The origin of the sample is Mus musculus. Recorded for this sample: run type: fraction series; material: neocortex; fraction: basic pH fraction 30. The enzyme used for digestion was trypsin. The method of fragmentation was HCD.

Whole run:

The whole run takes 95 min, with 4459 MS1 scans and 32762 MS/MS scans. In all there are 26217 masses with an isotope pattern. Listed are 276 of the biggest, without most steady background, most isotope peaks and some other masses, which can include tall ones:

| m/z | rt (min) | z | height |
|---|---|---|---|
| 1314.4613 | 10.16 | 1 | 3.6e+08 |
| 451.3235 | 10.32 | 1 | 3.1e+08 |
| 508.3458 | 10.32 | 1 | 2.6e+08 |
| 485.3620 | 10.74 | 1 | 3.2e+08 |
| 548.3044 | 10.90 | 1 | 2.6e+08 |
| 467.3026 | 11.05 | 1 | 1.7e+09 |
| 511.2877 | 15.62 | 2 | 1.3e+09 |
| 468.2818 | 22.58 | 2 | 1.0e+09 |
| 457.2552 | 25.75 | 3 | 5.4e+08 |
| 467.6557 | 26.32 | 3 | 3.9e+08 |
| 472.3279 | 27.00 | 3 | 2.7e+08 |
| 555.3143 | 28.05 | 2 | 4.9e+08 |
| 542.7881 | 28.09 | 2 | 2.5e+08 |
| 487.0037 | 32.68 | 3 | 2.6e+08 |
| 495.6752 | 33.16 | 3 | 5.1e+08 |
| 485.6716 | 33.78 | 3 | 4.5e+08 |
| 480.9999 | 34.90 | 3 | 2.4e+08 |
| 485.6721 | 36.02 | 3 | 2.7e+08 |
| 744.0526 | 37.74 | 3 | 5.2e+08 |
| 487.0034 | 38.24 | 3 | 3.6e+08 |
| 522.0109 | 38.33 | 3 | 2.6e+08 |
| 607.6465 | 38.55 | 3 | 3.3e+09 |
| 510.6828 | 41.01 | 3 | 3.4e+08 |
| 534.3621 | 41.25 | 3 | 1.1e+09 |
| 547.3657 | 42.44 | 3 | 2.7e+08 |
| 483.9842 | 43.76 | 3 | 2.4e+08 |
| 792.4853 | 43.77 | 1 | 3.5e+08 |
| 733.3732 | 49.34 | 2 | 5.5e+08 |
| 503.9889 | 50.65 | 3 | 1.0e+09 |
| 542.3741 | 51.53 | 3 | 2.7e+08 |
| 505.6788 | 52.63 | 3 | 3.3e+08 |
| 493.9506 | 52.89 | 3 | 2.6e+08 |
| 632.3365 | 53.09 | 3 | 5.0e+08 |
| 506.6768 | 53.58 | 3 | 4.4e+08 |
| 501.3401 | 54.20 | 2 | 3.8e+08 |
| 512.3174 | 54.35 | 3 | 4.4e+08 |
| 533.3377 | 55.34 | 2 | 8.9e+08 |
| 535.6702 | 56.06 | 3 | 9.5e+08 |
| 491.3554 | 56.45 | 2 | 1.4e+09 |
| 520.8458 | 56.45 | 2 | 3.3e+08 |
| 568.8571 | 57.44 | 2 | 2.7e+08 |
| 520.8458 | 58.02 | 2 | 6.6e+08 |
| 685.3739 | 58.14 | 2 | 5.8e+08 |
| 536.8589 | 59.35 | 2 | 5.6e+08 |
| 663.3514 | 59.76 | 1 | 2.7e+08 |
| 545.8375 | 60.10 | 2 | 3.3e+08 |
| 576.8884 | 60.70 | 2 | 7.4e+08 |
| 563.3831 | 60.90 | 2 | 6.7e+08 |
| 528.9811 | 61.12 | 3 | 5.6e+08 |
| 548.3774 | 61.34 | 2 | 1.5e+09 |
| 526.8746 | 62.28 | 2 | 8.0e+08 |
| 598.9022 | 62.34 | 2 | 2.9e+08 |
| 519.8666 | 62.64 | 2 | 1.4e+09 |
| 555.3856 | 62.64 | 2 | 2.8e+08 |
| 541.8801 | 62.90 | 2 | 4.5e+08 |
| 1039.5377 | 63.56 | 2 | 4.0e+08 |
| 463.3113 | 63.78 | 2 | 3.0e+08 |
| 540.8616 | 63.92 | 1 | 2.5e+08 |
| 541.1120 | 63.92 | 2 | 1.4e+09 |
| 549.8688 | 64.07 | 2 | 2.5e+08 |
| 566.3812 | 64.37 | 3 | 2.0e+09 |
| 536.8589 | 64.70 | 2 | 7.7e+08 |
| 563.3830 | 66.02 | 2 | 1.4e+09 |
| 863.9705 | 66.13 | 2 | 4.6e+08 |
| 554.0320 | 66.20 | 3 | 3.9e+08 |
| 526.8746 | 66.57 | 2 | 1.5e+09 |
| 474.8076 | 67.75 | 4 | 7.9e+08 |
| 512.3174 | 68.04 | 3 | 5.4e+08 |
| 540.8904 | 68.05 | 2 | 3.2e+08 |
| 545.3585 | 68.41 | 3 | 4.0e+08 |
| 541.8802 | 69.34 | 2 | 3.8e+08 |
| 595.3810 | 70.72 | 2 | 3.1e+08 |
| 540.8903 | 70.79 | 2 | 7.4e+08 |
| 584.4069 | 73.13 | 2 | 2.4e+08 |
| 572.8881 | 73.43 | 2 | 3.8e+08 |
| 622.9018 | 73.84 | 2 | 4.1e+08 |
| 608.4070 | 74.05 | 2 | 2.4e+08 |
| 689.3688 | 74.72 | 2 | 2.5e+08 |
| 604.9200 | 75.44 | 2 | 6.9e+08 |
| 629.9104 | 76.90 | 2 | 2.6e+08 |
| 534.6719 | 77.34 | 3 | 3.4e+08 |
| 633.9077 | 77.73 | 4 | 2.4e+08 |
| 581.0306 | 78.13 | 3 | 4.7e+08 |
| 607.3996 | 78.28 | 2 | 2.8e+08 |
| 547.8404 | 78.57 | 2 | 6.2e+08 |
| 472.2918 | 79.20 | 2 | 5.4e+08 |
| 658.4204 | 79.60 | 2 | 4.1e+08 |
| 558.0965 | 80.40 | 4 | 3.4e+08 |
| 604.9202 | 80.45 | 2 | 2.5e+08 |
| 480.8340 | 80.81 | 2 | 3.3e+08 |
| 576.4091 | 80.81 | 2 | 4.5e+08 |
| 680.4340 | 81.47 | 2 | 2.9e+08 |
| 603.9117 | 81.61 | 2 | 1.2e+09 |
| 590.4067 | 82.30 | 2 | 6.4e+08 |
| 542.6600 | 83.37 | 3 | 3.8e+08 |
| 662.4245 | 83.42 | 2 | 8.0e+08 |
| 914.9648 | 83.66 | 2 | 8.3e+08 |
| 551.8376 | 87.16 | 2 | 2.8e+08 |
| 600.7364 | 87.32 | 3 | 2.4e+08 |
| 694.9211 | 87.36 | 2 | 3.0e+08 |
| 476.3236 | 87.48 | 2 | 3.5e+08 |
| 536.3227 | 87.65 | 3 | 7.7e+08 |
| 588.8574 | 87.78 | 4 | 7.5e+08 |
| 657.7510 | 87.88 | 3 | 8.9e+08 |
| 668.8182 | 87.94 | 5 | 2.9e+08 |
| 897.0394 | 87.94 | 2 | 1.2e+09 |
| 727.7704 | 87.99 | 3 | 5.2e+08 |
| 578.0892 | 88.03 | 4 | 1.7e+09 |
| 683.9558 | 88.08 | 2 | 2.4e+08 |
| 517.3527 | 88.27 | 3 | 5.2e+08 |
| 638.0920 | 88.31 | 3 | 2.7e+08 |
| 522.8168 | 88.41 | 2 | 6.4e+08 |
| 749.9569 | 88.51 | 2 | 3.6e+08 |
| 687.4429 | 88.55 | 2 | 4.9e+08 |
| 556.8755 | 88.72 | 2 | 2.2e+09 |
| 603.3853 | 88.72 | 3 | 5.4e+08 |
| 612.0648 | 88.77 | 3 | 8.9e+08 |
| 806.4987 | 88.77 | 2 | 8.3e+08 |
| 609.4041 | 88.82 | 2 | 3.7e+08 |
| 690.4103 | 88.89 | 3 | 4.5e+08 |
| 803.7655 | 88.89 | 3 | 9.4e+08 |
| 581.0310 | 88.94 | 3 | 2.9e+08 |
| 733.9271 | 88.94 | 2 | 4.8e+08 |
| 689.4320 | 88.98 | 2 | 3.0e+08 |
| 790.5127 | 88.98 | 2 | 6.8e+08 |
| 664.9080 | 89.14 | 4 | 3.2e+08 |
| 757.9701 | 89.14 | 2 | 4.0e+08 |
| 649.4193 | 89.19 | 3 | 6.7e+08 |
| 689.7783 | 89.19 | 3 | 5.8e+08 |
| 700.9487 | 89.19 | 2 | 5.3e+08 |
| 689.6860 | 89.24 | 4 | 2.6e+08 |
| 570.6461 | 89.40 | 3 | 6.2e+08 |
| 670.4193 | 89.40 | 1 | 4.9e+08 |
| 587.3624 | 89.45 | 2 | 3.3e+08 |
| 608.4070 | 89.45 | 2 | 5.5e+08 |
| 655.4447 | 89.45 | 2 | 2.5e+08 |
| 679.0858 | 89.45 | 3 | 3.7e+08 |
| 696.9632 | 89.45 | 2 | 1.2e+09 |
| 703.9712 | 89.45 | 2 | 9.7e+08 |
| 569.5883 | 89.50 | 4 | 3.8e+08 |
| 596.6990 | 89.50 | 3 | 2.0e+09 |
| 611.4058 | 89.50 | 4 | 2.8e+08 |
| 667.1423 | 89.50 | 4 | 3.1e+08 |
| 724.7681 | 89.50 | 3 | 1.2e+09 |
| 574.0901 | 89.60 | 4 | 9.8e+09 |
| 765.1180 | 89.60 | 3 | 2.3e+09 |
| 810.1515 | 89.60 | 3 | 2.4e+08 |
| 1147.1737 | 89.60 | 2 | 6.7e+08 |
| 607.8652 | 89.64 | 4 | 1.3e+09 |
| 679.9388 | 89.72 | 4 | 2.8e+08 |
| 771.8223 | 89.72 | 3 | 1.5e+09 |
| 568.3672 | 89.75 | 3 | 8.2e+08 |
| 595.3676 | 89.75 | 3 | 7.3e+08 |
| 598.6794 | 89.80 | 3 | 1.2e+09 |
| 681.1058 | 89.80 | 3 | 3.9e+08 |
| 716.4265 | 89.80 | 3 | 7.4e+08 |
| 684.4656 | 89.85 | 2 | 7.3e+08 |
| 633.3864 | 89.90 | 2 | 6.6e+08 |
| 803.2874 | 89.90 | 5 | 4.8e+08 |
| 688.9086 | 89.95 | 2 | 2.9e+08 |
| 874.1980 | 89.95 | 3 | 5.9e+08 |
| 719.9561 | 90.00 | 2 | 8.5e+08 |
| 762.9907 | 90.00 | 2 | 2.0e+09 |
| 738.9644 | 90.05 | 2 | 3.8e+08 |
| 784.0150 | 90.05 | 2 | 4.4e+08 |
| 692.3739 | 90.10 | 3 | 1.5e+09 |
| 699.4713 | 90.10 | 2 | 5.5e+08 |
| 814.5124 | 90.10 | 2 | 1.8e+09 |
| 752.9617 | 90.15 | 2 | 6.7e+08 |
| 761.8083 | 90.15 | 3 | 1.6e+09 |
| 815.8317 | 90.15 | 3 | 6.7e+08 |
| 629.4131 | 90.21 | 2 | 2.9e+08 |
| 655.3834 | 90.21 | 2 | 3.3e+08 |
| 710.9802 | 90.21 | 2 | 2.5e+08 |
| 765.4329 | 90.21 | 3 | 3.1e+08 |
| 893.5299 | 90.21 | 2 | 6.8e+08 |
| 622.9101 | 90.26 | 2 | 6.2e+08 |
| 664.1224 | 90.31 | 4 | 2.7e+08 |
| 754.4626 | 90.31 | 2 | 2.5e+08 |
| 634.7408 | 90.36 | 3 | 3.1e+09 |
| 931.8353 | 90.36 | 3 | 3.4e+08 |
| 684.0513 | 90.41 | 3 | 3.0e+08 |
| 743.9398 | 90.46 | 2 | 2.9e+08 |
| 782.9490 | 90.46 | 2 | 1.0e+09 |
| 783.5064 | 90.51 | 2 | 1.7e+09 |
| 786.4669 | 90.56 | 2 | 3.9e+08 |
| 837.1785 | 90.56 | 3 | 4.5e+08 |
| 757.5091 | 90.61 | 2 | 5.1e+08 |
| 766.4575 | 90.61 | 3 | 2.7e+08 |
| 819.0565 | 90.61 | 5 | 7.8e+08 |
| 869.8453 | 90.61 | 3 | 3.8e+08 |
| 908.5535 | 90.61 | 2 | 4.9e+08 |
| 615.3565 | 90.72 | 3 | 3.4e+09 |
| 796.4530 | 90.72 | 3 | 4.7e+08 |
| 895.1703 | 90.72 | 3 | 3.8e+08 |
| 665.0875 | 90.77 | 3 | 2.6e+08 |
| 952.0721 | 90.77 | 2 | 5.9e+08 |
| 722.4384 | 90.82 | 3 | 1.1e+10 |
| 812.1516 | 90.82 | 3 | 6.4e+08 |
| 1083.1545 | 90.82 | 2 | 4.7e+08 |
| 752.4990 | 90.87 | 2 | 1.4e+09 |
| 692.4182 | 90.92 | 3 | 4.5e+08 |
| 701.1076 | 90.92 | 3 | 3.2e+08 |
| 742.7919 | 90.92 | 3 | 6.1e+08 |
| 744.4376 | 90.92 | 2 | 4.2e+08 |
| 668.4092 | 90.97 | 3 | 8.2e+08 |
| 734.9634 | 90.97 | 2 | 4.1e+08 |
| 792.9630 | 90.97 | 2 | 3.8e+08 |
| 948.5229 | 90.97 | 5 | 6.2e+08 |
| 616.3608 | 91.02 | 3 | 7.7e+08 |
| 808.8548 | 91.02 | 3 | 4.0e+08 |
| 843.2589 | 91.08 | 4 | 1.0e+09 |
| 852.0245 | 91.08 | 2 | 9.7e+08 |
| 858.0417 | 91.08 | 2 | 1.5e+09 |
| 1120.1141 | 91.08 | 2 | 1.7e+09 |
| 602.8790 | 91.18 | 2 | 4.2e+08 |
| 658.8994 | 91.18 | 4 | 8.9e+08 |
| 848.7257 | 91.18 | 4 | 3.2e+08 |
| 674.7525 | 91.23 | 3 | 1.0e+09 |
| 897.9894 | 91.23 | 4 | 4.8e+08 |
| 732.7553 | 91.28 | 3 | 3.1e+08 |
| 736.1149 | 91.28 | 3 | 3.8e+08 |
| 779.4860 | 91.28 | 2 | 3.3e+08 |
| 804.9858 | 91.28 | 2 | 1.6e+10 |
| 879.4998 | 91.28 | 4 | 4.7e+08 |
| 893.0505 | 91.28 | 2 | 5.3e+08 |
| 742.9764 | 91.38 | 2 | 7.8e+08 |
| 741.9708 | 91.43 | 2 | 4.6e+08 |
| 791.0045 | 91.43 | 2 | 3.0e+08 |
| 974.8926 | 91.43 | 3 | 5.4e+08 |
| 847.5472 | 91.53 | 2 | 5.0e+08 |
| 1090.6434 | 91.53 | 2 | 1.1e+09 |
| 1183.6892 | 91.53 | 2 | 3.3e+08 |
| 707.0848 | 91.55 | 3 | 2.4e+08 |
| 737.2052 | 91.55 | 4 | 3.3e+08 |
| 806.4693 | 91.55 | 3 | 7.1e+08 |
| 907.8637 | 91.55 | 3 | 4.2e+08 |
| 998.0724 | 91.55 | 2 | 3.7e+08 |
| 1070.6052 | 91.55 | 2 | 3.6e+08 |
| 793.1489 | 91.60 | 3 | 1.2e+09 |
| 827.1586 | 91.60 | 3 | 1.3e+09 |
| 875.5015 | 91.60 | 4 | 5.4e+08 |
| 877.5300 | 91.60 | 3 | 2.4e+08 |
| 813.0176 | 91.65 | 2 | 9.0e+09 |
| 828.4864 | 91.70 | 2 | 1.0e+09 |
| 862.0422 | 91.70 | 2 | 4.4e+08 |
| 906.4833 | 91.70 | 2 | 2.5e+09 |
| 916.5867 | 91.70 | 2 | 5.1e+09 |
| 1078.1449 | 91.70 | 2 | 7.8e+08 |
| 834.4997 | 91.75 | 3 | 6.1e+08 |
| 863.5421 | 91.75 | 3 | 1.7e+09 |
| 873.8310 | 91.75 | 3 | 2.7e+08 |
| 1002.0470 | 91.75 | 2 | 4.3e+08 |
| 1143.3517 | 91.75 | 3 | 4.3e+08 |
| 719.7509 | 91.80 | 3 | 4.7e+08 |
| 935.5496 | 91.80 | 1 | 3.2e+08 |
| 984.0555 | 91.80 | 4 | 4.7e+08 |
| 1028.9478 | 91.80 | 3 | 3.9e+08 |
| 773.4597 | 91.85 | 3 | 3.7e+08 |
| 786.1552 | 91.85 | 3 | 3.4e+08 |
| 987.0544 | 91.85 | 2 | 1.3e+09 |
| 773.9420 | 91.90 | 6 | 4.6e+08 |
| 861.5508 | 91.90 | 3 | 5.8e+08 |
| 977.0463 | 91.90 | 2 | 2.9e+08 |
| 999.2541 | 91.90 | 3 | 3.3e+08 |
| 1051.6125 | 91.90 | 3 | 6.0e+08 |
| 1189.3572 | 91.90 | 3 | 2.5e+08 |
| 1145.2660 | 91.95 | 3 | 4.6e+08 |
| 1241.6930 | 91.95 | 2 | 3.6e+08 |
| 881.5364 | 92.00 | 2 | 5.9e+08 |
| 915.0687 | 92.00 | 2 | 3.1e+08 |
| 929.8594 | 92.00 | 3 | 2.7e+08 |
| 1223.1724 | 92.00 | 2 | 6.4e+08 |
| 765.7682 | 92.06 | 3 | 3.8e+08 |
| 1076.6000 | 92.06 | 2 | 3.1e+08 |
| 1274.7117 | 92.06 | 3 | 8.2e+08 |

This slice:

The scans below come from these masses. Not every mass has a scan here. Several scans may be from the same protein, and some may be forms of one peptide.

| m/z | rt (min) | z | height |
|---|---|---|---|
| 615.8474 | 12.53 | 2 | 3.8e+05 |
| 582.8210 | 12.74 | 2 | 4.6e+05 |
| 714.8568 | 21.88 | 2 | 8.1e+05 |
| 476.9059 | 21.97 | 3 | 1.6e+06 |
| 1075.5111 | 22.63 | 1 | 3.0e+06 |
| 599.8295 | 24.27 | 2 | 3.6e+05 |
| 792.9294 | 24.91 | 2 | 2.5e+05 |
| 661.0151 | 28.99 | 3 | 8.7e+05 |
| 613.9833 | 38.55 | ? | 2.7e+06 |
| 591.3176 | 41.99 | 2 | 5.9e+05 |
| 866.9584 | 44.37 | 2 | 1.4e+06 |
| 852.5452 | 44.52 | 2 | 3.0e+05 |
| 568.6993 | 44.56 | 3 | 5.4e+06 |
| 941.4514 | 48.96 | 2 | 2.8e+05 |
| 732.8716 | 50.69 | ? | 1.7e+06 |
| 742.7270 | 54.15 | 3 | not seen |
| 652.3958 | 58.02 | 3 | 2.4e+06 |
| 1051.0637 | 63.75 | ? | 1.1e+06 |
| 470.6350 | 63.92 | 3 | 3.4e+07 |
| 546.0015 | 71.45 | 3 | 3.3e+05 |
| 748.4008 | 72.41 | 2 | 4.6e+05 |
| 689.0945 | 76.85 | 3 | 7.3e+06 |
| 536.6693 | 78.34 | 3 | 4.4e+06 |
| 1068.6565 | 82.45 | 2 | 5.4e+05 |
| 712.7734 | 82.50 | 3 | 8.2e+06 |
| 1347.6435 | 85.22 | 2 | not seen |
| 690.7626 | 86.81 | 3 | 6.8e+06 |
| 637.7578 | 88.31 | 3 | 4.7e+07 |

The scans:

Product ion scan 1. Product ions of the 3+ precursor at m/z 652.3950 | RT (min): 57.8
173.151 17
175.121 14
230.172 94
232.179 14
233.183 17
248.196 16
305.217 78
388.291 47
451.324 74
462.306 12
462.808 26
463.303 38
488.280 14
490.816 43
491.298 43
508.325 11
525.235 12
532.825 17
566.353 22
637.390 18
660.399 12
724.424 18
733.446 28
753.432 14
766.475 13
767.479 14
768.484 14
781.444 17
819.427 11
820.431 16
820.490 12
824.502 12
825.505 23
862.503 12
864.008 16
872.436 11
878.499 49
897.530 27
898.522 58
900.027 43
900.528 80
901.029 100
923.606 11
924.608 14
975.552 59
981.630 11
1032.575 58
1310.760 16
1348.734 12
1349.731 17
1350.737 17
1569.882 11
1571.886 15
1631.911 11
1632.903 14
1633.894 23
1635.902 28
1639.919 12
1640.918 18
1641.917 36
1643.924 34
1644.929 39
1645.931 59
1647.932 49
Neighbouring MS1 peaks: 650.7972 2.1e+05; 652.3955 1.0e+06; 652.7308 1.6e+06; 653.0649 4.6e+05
Peptide candidates: {"(+304.21)-WK(+304.21)GPPGSADK(+304.21)": "very strong"}
Ions assigned:
mz,ion
451.324,y1
566.353,y2
637.390,y3
724.424,y4
781.444,y5
878.499,y6
975.552,y7
488.280,y7++
1032.575,y8
491.298,b1
923.606,b2
462.306,b2++
490.816,b3++
463.303,a1
525.235,internal PPGSAD
305.217,cleaved tag

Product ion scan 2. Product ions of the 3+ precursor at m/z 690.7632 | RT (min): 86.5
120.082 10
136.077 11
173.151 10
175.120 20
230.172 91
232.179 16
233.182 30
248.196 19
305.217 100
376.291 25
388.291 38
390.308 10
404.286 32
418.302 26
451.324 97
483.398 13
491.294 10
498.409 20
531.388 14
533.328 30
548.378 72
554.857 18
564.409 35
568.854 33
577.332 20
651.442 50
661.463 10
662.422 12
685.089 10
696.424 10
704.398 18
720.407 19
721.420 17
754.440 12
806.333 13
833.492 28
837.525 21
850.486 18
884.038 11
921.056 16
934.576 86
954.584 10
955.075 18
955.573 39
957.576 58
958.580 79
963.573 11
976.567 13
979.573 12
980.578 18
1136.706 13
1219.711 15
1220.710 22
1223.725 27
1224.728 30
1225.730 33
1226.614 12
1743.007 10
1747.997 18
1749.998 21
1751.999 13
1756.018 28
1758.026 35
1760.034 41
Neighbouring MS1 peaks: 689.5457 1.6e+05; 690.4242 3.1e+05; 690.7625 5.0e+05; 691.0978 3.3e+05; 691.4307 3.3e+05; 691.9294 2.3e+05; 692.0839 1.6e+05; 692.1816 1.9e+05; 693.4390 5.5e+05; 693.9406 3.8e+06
Peptide candidates: {"(+304.21)-VEGNK(+304.21)PWSLK(+304.21)": "very strong"}
Ions assigned:
mz,ion
451.324,y1
564.409,y2
651.442,y3
837.525,y4
934.576,y5
404.286,b1
533.328,b2
704.398,b4
1136.706,b5
568.854,b5++
376.291,a1
685.089,precursor-NH3+++
305.217,cleaved tag

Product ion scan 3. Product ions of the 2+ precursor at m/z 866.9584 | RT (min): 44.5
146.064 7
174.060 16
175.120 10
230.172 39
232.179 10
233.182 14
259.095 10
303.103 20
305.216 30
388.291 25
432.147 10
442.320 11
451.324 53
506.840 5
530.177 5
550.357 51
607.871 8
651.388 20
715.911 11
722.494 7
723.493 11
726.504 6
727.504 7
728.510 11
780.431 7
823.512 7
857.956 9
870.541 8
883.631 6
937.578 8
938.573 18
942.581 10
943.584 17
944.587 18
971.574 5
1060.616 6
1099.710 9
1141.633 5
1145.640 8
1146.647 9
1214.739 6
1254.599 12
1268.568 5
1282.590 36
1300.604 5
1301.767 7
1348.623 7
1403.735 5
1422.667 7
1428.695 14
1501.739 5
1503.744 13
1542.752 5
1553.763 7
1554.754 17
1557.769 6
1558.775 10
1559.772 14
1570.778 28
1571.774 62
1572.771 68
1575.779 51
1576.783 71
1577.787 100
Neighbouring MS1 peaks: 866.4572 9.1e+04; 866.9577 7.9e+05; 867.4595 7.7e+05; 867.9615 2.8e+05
Peptide candidates: {"(+42.01)-MEESDSEK(+304.21)K(+304.21)": "very strong"}
Ions assigned:
mz,ion
451.324,y1
883.631,y2
1099.710,y4
550.357,y4++
1214.739,y5
607.871,y5++
1301.767,y6
651.388,y6++
715.911,y7++
780.431,y8++
174.060,b1
303.103,b2
432.147,b3
1282.590,b8
146.064,a1
1254.599,a8
857.956,precursor-H2O++
305.216,cleaved tag

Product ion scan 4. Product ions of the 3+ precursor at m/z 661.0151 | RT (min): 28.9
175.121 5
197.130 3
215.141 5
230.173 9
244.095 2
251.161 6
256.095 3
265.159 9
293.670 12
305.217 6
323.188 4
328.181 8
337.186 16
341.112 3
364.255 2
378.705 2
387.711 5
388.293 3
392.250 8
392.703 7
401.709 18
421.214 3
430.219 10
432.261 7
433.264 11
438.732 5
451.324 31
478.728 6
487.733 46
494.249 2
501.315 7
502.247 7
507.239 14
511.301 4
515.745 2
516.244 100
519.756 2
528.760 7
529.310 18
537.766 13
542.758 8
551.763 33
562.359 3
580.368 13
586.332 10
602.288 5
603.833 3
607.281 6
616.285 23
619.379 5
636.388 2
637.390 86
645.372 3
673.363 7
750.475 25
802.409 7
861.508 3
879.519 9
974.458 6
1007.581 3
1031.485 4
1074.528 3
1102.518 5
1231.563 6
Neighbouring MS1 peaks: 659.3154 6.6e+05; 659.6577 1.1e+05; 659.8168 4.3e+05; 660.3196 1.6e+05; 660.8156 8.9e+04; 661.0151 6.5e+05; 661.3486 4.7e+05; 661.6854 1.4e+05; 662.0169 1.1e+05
Peptide candidates: {"(+304.21)-SHGSEGDGAEIGEK(+304.21)": "very strong"}
Ions assigned:
mz,ion
451.324,y1
580.368,y2
637.390,y3
750.475,y4
879.519,y5
1007.581,y7
392.250,b1
529.310,b2
265.159,b2++
586.332,b3
293.670,b3++
673.363,b4
337.186,b4++
802.409,b5
401.709,b5++
430.219,b6++
974.458,b7
487.733,b7++
1031.485,b8
516.244,b8++
1102.518,b9
551.763,b9++
1231.563,b10
616.285,b10++
562.359,y2-H2O
619.379,y3-H2O
861.508,y5-H2O
511.301,b2-H2O
328.181,b4-H2O++
392.703,b5-H2O++
421.214,b6-H2O++
478.728,b7-H2O++
507.239,b8-H2O++
542.758,b9-H2O++
607.281,b10-H2O++
364.255,a1
501.315,a2
645.372,a4
1074.528,a9
244.095,internal DGA
305.217,cleaved tag

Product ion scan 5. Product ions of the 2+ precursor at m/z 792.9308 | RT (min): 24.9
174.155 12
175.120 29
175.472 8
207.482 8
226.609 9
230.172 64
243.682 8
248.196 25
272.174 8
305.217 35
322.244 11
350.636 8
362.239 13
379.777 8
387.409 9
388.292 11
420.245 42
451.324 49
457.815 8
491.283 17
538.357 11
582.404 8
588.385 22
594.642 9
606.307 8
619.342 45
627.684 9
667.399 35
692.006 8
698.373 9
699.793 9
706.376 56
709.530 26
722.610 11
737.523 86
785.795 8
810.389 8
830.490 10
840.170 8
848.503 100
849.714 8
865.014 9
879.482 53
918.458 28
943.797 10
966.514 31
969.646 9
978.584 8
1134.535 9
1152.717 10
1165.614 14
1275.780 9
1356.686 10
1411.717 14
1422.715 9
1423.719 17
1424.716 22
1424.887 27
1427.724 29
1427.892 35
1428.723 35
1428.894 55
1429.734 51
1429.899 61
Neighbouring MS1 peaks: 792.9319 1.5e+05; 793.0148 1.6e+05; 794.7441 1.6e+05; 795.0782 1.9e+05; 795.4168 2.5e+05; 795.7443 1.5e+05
Peptide candidates: {"(+304.21)-DAQSPDESK(+304.21)": "very strong"}
Ions assigned:
mz,ion
451.324,y1
538.357,y2
667.399,y3
879.482,y5
966.514,y6
1165.614,y8
420.245,b1
491.283,b2
619.342,b3
706.376,b4
918.458,b6
1134.535,b8
305.217,cleaved tag

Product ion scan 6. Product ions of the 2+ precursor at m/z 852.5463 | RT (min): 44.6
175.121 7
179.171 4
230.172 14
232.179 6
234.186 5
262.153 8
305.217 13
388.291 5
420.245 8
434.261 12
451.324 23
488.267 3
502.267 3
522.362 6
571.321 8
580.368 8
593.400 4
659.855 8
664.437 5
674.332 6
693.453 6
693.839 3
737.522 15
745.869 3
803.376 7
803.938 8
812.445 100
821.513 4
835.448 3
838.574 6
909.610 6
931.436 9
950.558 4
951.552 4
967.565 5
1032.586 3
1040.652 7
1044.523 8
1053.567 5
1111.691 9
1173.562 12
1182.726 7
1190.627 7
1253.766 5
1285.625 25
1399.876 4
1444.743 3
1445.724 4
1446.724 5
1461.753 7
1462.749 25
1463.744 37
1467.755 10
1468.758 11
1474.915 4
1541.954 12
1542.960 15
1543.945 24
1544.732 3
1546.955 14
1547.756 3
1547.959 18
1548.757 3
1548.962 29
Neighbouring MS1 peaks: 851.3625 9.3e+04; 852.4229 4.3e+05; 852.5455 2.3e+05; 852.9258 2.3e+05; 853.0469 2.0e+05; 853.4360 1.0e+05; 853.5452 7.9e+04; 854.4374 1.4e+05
Peptide candidates: {"(+304.21)-K(+304.21)TAMAAAK(+304.21)": "very strong"}
Ions assigned:
mz,ion
451.324,y1
522.362,y2
593.400,y3
664.437,y4
967.565,y7
737.522,b1
838.574,b2
909.610,b3
1040.652,b4
1111.691,b5
1182.726,b6
1253.766,b7
305.217,cleaved tag

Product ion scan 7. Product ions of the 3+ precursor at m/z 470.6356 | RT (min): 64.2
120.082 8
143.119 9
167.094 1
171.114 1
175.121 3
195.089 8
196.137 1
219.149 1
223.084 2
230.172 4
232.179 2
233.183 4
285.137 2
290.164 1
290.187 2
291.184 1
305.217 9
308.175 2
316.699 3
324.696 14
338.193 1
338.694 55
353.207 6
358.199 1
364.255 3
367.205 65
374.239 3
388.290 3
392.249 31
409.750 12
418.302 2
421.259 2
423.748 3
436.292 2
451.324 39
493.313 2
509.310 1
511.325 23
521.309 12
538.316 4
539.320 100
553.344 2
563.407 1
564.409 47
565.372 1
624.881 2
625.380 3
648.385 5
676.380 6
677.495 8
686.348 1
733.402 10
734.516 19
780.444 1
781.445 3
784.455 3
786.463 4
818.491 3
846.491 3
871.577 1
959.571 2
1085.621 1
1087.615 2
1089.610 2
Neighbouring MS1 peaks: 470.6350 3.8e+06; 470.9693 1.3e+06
Peptide candidates: {"(+304.21)-SFHGILK(+304.21)": "very strong"}
Ions assigned:
mz,ion
451.324,y1
564.409,y2
677.495,y3
734.516,y4
871.577,y5
436.292,y5++
392.249,b1
539.320,b2
676.380,b3
338.694,b3++
733.402,b4
367.205,b4++
846.491,b5
423.748,b5++
959.571,b6
521.309,b2-H2O
358.199,b4-H2O++
364.255,a1
511.325,a2
648.385,a3
818.491,a5
143.119,internal GI-CO
167.094,internal HG-CO
171.114,internal GI
195.089,internal HG
285.137,internal FH
308.175,internal HGI
421.259,internal HGIL
120.082,immonium F
305.217,cleaved tag

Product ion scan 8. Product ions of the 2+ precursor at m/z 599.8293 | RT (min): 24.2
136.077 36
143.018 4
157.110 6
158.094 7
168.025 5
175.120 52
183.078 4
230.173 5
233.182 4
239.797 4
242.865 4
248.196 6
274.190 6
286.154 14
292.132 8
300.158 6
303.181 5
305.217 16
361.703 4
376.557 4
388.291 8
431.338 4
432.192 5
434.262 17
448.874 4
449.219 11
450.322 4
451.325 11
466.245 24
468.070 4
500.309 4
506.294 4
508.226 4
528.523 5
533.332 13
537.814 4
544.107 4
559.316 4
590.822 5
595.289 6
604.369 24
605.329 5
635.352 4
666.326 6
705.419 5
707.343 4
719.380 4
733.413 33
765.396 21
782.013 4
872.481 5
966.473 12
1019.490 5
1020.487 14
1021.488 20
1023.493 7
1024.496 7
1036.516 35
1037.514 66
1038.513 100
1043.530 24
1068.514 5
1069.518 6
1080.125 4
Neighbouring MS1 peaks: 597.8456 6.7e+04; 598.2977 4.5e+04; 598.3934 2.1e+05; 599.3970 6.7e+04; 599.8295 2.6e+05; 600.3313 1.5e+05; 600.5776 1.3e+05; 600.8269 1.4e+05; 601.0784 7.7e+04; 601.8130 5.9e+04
Peptide candidates: {"(+304.21)-EVAEYQR": "very strong"}
Ions assigned:
mz,ion
175.120,y1
303.181,y2
466.245,y3
595.289,y4
666.326,y5
765.396,y6
434.262,b1
533.332,b2
604.369,b3
733.413,b4
157.110,y1-H2O
158.094,y1-NH3
286.154,y2-NH3
449.219,y3-NH3
705.419,a4
590.822,precursor-H2O++
300.158,internal VAE
136.077,immonium Y
305.217,cleaved tag

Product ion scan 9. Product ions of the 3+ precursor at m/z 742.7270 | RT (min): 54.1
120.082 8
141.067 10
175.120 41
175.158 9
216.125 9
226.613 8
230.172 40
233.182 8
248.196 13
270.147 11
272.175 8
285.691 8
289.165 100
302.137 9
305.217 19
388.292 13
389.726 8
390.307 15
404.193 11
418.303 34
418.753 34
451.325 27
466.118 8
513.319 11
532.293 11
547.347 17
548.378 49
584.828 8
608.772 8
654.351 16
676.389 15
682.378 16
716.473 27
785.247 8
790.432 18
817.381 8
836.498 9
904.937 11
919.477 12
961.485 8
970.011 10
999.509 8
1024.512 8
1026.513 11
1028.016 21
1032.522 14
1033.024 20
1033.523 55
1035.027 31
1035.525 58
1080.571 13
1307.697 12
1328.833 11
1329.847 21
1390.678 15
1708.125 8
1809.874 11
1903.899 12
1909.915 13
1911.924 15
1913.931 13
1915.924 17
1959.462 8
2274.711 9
Peptide candidates: {"(+304.21)-LEENENLEDK(+304.21)DGGR": "very strong"}
Ions assigned:
mz,ion
175.120,y1
289.165,y3
404.193,y4
836.498,y5
418.753,y5++
1080.571,y7
1307.697,y9
654.351,y9++
904.937,y13++
418.303,b1
547.347,b2
676.389,b3
790.432,b4
919.477,b5
1033.523,b6
1390.678,b9
390.307,a1
305.217,cleaved tag

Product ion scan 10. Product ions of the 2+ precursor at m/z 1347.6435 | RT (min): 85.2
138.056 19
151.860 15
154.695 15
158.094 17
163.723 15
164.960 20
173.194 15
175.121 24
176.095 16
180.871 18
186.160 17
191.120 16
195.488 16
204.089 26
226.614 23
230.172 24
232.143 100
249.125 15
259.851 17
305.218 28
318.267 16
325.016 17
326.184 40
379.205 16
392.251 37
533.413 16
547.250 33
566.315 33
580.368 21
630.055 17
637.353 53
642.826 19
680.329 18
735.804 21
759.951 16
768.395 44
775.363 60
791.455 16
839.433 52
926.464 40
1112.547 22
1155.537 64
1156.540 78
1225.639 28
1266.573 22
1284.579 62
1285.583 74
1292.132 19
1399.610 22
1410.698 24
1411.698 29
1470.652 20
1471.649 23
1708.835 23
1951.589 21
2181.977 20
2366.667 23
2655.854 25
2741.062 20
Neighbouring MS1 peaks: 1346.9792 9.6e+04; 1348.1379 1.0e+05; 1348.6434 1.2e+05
Peptide candidates: {"(+304.21)-SSSAMASANLADEPAPDVEAEDGR": "very strong"}
Ions assigned:
mz,ion
175.121,y1
232.143,y2
547.250,y5
775.363,y7
1155.537,y11
1284.579,y12
1399.610,y13
1470.652,y14
392.251,b1
566.315,b3
637.353,b4
768.395,b5
839.433,b6
926.464,b7
1410.698,b12
158.094,y1-NH3
1266.573,y12-H2O
305.218,cleaved tag
1156.540,y11 M+1
1285.583,y12 M+1
1411.698,b12 M+1
1471.649,y14 M+1

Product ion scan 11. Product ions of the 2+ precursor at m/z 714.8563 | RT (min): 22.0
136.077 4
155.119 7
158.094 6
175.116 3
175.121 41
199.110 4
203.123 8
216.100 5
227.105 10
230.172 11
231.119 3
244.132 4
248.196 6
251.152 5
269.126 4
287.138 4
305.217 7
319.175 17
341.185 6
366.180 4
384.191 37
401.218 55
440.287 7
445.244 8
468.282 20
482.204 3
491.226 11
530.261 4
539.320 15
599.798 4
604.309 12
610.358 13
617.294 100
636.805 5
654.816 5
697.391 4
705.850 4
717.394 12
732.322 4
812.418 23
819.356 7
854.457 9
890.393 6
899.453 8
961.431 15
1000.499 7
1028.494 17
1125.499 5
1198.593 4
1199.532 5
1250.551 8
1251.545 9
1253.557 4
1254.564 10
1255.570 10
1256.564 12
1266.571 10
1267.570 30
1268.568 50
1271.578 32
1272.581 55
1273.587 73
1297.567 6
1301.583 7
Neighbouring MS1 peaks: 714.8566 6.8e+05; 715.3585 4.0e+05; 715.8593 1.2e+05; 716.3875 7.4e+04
Peptide candidates: {"(+304.21)-YAASDSEPER": "very strong"}
Ions assigned:
mz,ion
175.121,y1
401.218,y3
530.261,y4
617.294,y5
732.322,y6
819.356,y7
890.393,y8
961.431,y9
468.282,b1
539.320,b2
610.358,b3
697.391,b4
812.418,b5
899.453,b6
1028.494,b7
158.094,y1-NH3
287.138,y2-NH3
384.191,y3-NH3
440.287,a1
1000.499,a7
705.850,precursor-H2O++
199.110,internal EP-CO
227.105,internal EP
136.077,immonium Y
305.217,cleaved tag

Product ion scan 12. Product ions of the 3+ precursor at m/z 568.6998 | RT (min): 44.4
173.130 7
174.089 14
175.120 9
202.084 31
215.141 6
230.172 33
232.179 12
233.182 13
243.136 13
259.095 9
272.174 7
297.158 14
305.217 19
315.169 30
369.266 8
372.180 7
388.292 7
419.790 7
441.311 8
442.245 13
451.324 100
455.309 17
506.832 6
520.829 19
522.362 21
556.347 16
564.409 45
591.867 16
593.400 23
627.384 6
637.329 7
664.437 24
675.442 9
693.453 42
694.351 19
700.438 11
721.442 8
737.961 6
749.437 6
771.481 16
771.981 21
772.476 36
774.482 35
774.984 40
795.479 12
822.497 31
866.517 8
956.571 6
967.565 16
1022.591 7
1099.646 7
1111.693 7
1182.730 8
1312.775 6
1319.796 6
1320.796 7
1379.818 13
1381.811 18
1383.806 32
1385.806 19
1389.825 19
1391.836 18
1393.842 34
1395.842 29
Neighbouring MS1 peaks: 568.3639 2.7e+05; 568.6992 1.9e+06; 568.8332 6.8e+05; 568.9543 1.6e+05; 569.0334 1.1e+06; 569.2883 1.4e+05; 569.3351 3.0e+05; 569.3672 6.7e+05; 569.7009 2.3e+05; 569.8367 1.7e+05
The same neutral mass as scan 6, at another charge and at about the same time. The peaks in common include scan 6's b5, b6, y1, y2, y3, y4 and y7.
Peptide candidates: {"(+304.21)-K(+304.21)TAMAAAK(+304.21)": "very strong"}
Ions assigned:
mz,ion
451.324,y1
522.362,y2
593.400,y3
664.437,y4
795.479,y5
866.517,y6
967.565,y7
369.266,b1++
419.790,b2++
455.309,b3++
520.829,b4++
1111.693,b5
556.347,b5++
1182.730,b6
591.867,b6++
627.384,b7++
305.217,cleaved tag

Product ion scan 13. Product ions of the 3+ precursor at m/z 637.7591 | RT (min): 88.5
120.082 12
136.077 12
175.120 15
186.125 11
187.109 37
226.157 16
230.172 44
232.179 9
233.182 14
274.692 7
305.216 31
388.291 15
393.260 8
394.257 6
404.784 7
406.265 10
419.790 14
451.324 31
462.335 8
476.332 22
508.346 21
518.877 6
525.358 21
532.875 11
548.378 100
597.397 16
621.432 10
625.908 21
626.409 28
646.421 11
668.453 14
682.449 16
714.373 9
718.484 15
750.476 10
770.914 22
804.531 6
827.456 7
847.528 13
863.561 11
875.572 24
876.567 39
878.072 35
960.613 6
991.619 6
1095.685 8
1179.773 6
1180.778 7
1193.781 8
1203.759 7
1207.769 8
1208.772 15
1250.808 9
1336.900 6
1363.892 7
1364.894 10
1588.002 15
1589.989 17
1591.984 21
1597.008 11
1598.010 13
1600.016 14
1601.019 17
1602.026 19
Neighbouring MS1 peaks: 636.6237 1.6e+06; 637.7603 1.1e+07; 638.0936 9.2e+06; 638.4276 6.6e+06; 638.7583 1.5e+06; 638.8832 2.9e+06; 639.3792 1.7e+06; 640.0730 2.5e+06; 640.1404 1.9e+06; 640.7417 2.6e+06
Peptide candidates: {"(+304.21)-TK(+304.21)LIEGLPK(+304.21)": "very strong"}
Ions assigned:
mz,ion
451.324,y1
548.378,y2
274.692,y2++
718.484,y4
847.528,y5
960.613,y6
406.265,b1
419.790,b2++
476.332,b3++
532.875,b4++
1193.781,b5
597.397,b5++
1250.808,b6
625.908,b6++
1363.892,b7
682.449,b7++
305.216,cleaved tag
626.409,b6++ M+1
1364.894,b7 M+1

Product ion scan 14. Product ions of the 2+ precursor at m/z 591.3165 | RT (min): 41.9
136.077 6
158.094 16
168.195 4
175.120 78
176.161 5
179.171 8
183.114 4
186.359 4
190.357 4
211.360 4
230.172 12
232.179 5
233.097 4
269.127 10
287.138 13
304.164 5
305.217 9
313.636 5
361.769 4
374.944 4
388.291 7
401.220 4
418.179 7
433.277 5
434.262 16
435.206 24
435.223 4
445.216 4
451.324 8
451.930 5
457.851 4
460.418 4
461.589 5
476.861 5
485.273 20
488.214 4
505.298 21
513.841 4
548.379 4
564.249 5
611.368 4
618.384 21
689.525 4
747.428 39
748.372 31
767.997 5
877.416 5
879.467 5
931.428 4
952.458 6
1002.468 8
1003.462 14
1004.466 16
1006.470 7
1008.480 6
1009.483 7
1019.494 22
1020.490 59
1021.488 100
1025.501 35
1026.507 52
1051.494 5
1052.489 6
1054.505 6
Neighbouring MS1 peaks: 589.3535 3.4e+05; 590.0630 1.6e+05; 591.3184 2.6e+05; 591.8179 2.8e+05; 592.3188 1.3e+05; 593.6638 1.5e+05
Peptide candidates: {"(+304.21)-EALEMER": "strong"}
Ions assigned:
mz,ion
175.120,y1
304.164,y2
435.206,y3
564.249,y4
748.372,y6
434.262,b1
505.298,b2
618.384,b3
747.428,b4
158.094,y1-NH3
287.138,y2-NH3
418.179,y3-NH3
445.216,internal ALEM
305.217,cleaved tag

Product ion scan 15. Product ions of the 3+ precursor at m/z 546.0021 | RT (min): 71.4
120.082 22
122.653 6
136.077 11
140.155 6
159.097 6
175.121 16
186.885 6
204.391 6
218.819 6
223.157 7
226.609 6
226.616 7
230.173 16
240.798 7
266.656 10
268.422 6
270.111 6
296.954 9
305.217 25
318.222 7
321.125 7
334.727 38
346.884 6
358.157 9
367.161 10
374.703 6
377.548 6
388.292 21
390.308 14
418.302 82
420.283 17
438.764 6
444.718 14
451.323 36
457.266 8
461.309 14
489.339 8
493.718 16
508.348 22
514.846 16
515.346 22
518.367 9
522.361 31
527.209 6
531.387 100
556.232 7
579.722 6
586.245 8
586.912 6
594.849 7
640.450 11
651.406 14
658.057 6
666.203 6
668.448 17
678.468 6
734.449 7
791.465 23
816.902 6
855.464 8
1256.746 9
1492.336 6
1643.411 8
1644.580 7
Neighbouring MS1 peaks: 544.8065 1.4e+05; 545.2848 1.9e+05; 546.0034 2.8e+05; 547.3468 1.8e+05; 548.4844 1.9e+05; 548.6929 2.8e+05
Peptide candidates: {"(+304.21)-ILHLGM(+15.99)EAK(+304.21)": "very strong"}
Ions assigned:
mz,ion
451.323,y1
522.361,y2
651.406,y3
855.464,y5
418.302,b1
531.387,b2
668.448,b3
334.727,b3++
791.465,y5-CH4SO
390.308,a1
640.450,a3
305.217,cleaved tag

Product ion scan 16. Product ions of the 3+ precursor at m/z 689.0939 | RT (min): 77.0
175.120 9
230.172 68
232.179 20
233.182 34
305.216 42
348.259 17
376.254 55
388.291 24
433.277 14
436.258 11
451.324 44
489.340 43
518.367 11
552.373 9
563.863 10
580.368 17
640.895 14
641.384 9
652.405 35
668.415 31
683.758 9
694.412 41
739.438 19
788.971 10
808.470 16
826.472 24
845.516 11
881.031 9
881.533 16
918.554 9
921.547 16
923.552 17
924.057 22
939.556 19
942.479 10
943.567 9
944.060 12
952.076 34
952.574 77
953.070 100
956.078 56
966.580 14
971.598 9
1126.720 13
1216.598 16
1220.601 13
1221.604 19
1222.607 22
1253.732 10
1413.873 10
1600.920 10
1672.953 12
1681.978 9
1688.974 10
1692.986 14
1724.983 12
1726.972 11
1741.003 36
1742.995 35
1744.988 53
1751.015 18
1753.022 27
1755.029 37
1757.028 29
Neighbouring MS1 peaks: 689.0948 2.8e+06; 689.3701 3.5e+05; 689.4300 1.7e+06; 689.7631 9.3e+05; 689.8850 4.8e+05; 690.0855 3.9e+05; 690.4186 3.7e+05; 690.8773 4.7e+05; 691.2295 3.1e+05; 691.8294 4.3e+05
Peptide candidates: {"(+304.21)-ALYSSIK(+304.21)NEK(+304.21)": "very strong"}
Ions assigned:
mz,ion
451.324,y1
580.368,y2
694.412,y3
1126.720,y4
563.863,y4++
1413.873,y7
788.971,y8++
845.516,y9++
376.254,b1
489.340,b2
652.405,b3
739.438,b4
826.472,b5
939.556,b6
921.547,b6-H2O
348.259,a1
305.216,cleaved tag

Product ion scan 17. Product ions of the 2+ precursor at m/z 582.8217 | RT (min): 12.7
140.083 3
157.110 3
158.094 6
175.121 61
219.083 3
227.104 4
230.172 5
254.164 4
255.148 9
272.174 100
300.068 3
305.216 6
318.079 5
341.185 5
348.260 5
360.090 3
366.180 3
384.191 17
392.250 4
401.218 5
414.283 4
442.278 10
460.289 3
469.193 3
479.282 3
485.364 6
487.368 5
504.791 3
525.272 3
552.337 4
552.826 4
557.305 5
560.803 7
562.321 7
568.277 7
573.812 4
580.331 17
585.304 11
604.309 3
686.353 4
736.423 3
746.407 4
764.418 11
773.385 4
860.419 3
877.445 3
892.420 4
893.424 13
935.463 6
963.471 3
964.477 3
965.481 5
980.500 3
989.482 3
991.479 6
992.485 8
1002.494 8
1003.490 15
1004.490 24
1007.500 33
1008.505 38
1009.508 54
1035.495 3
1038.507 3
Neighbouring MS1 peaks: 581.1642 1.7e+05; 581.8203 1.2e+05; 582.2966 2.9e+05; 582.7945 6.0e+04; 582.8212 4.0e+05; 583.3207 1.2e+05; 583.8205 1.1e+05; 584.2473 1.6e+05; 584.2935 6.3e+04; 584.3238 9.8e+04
Peptide candidates: {"(+304.21)-SSTPSPER": "strong"}
Ions assigned:
mz,ion
175.121,y1
401.218,y3
585.304,y5
686.353,y6
773.385,y7
392.250,b1
479.282,b2
580.331,b3
764.418,b5
157.110,y1-H2O
158.094,y1-NH3
384.191,y3-NH3
568.277,y5-NH3
562.321,b3-H2O
746.407,b5-H2O
552.337,a3
736.423,a5
573.812,precursor-H2O++
305.216,cleaved tag

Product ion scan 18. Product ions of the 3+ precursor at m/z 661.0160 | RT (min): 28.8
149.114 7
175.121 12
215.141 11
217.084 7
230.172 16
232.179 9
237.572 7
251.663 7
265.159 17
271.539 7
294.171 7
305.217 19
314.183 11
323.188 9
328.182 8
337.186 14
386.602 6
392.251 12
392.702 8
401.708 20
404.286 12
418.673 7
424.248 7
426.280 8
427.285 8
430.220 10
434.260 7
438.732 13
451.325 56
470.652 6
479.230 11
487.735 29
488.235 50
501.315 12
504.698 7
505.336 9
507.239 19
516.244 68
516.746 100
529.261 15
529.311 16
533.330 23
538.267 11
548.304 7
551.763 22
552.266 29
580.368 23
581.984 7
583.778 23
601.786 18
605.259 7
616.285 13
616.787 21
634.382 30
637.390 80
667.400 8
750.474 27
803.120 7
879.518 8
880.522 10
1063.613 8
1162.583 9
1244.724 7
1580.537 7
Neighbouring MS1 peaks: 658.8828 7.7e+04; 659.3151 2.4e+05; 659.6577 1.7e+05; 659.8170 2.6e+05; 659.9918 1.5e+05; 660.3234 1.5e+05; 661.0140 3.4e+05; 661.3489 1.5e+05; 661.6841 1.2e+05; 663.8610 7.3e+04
Same precursor as scan 4 and at about the same time. Recurring here: scan 4's b8++, b9++, b10++, y1, y2, y3, y4 and y5.
Peptide candidates: {"(+304.21)-SHGSEGDGAEIGEK(+304.21)": "very strong"}
Ions assigned:
mz,ion
451.325,y1
580.368,y2
637.390,y3
750.474,y4
879.518,y5
392.251,b1
529.311,b2
265.159,b2++
337.186,b4++
401.708,b5++
430.220,b6++
487.735,b7++
516.244,b8++
551.763,b9++
616.285,b10++
328.182,b4-H2O++
392.702,b5-H2O++
507.239,b8-H2O++
501.315,a2
217.084,internal SE
305.217,cleaved tag
552.266,b9++ M+1

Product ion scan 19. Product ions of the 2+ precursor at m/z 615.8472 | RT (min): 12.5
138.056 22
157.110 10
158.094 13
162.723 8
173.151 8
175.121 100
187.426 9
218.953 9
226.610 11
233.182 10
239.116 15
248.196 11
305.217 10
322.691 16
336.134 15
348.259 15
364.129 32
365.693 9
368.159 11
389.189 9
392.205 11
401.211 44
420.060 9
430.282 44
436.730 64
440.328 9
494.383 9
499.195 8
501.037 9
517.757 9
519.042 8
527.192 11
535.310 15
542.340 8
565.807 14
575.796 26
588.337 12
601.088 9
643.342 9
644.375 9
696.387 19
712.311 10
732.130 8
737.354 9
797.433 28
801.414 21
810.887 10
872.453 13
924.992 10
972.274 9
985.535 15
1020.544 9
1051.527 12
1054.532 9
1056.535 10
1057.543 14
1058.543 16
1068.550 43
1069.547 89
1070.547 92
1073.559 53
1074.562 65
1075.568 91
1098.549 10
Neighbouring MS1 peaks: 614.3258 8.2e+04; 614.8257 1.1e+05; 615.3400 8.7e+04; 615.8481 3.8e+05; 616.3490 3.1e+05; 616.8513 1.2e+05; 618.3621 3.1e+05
Peptide candidates: {"(+304.21)-ETHEALAR": "very strong"}
Ions assigned:
mz,ion
175.121,y1
430.282,y4
696.387,y6
797.433,y7
535.310,b2
801.414,b4
401.211,b4++
872.453,b5
436.730,b5++
985.535,b6
157.110,y1-H2O
158.094,y1-NH3
392.205,b4-H2O++
644.375,a3
368.159,internal THE
305.217,cleaved tag

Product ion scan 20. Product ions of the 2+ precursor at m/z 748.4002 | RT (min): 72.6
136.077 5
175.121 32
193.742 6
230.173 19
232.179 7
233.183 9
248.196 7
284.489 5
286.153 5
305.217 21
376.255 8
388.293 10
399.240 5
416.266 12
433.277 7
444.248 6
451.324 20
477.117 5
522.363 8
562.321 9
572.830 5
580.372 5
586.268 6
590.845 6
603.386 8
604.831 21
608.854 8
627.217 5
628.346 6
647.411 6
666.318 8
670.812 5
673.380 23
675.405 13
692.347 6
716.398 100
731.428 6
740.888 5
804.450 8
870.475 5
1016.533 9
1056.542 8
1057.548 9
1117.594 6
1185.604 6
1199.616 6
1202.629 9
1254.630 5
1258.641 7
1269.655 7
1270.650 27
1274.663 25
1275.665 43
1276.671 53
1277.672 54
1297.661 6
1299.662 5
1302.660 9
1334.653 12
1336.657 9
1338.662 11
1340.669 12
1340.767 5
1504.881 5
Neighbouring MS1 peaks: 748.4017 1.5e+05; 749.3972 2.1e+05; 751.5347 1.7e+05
Peptide candidates: {"(+304.21)-AGEIEM(+15.99)ELQR": "strong"}
Ions assigned:
mz,ion
175.121,y1
416.266,y3
692.347,y5
376.255,b1
433.277,b2
562.321,b3
675.405,b4
804.450,b5
286.153,y2-NH3
399.240,y3-NH3
628.346,y5-CH4SO
870.475,y7-CH4SO
1056.542,y9-CH4SO
1016.533,b7-CH4SO
647.411,a4
716.398,precursor-CH4SO++
305.217,cleaved tag
1057.548,y9-CH4SO M+1

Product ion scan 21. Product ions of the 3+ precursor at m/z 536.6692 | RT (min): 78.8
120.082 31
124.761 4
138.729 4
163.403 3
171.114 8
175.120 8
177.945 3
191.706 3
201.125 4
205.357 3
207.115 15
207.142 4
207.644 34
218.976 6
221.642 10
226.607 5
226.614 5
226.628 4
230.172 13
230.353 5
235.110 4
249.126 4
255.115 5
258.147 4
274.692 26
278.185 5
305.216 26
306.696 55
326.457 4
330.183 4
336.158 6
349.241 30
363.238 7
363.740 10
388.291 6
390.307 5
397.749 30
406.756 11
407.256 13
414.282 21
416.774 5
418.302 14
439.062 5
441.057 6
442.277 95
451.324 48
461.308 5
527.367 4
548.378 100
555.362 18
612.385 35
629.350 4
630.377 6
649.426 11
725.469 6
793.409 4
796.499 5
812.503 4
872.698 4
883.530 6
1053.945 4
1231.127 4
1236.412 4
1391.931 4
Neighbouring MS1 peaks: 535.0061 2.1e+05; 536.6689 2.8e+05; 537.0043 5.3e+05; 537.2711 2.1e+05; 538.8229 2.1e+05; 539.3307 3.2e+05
Peptide candidates: {"(+304.21)-HIGISFTPK(+304.21)": "very strong"}
Ions assigned:
mz,ion
451.324,y1
548.378,y2
274.692,y2++
649.426,y3
796.499,y4
883.530,y5
442.277,b1
221.642,b1++
555.362,b2
278.185,b2++
612.385,b3
306.696,b3++
725.469,b4
363.238,b4++
812.503,b5
406.756,b5++
397.749,b5-H2O++
414.282,a1
527.367,a2
171.114,internal IG
201.125,internal IS
207.115,internal SF-CO
235.110,internal SF
249.126,internal FT
258.147,internal GIS
336.158,internal SFT
120.082,immonium F
305.216,cleaved tag

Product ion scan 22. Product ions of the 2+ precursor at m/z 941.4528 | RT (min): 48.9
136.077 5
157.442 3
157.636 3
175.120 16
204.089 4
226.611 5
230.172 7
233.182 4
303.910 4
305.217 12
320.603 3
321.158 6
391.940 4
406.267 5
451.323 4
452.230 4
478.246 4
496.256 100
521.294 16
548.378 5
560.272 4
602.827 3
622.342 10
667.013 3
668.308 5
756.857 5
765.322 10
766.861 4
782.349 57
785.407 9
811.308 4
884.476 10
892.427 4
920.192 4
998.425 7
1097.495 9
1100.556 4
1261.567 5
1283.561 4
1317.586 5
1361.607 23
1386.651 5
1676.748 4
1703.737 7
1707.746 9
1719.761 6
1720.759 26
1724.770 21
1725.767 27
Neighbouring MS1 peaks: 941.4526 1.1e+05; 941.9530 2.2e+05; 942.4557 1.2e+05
Peptide candidates: {"(+304.21)-TDTYVTDNGDGTYR": "very strong"}
Ions assigned:
mz,ion
175.120,y1
496.256,y4
668.308,y6
782.349,y7
998.425,y9
1097.495,y10
1361.607,y12
406.267,b1
521.294,b2
622.342,b3
785.407,b4
884.476,b5
1100.556,b7
1386.651,b10
321.158,y2-NH3
478.246,y4-H2O
765.322,y7-NH3
136.077,immonium Y
305.217,cleaved tag

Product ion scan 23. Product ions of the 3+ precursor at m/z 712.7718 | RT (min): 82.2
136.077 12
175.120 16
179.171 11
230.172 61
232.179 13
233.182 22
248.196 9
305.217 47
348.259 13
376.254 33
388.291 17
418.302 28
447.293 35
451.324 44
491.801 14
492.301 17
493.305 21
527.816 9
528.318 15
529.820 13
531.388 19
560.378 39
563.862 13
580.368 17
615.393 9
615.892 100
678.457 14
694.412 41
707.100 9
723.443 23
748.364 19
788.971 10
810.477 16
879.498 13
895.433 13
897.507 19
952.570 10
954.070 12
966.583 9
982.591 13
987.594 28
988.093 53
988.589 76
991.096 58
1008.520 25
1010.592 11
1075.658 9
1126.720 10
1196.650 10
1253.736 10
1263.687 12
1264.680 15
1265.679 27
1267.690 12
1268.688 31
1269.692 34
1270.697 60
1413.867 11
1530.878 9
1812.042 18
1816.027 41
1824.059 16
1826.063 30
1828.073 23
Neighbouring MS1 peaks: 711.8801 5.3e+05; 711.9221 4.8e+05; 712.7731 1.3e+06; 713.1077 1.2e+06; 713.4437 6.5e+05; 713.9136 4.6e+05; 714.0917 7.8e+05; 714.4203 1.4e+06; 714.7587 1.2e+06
Compared with scan 16, the neutral mass is about 71.03 Da heavier. Recurring here: that scan's b1, y1, y2, y3, y4, y4++, y7 and y8++. Shifted by that mass: that scan's b2 to 560.378 (b3 here), b3 to 723.443 (b4 here), b4 to 810.477 (b5 here), b5 to 897.507 (b6 here), b6 to 1010.592 (b7 here).
Peptide candidates: {"(+304.21)-AALYSSIK(+304.21)NEK(+304.21)": "very strong"}
Ions assigned:
mz,ion
451.324,y1
580.368,y2
694.412,y3
1126.720,y4
563.862,y4++
1413.867,y7
788.971,y8++
376.254,b1
447.293,b2
560.378,b3
723.443,b4
810.477,b5
897.507,b6
1010.592,b7
879.498,b6-H2O
348.259,a1
707.100,precursor-NH3+++
136.077,immonium Y
305.217,cleaved tag

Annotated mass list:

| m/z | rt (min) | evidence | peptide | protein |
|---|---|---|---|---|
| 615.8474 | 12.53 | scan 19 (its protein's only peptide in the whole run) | (+304.21)-ETHEALAR | Mad1l1 (rests on one peptide) |
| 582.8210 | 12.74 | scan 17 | (+304.21)-SSTPSPER | Vps13c |
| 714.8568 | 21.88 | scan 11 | (+304.21)-YAASDSEPER | Caskin1 |
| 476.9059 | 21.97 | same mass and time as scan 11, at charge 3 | (+304.21)-YAASDSEPER | Caskin1 |
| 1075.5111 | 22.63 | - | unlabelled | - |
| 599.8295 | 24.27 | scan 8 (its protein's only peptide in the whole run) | (+304.21)-EVAEYQR | Phldb2 (rests on one peptide) |
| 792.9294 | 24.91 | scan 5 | (+304.21)-DAQSPDESK(+304.21) | Pds5a |
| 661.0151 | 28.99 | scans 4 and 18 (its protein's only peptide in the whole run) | (+304.21)-SHGSEGDGAEIGEK(+304.21) | Dync2li1 (rests on one peptide) |
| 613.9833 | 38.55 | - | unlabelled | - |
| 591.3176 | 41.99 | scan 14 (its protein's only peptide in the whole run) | (+304.21)-EALEMER | Nsd3 (rests on one peptide) |
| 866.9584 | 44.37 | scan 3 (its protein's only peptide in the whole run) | (+42.01)-MEESDSEK(+304.21)K(+304.21) | Rragb (rests on one peptide) |
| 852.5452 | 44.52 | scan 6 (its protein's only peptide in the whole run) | (+304.21)-K(+304.21)TAMAAAK(+304.21) | Rpl24 (rests on one peptide) |
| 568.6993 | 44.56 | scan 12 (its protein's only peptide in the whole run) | (+304.21)-K(+304.21)TAMAAAK(+304.21) | Rpl24 (rests on one peptide) |
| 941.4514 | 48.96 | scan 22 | (+304.21)-TDTYVTDNGDGTYR | Flnc |
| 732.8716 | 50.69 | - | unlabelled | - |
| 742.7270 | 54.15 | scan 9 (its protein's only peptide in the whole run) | (+304.21)-LEENENLEDK(+304.21)DGGR | Arid4b (rests on one peptide) |
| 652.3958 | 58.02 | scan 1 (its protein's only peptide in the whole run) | (+304.21)-WK(+304.21)GPPGSADK(+304.21) | Mtrex (rests on one peptide) |
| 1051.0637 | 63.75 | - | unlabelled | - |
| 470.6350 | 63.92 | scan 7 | (+304.21)-SFHGILK(+304.21) | Psd |
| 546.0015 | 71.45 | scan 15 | (+304.21)-ILHLGM(+15.99)EAK(+304.21) | Vps13c |
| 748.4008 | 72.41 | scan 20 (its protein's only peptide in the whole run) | (+304.21)-AGEIEM(+15.99)ELQR | Gpt2 (rests on one peptide) |
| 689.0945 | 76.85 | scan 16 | (+304.21)-ALYSSIK(+304.21)NEK(+304.21) | Psd |
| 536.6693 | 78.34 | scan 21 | (+304.21)-HIGISFTPK(+304.21) | Flnc |
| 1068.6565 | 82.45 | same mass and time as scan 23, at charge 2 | (+304.21)-AALYSSIK(+304.21)NEK(+304.21) | a variant or close relative of Psd |
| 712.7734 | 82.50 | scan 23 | (+304.21)-AALYSSIK(+304.21)NEK(+304.21) | a variant or close relative of Psd |
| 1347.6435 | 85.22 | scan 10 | (+304.21)-SSSAMASANLADEPAPDVEAEDGR | Caskin1 |
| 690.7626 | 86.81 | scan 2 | (+304.21)-VEGNK(+304.21)PWSLK(+304.21) | Vps13c |
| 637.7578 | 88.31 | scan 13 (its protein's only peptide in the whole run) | (+304.21)-TK(+304.21)LIEGLPK(+304.21) | Mrpl37 (rests on one peptide) |

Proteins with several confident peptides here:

- Scans 2, 15 and 17: 3 peptides of Intermembrane lipid transfer protein VPS13C (Vps13c, Q8BX70). These scans cover residues 837-844, 1452-1460 and 2338-2347 of its 3748 residues.
- Scans 7, 16 and 23: 3 peptides of PH and SEC7 domain-containing protein 1 (Psd, Q5DTT2) or of its close relatives.
- Scans 10 and 11: 2 peptides of Caskin-1 (Caskin1, Q6P9K8). These scans cover residues 888-897 and 955-978 of its 1431 residues.
- Scans 21 and 22: 2 peptides of Filamin-C (Flnc, Q8VHX6). These scans cover residues 1301-1314 and 2001-2009 of its 2726 residues.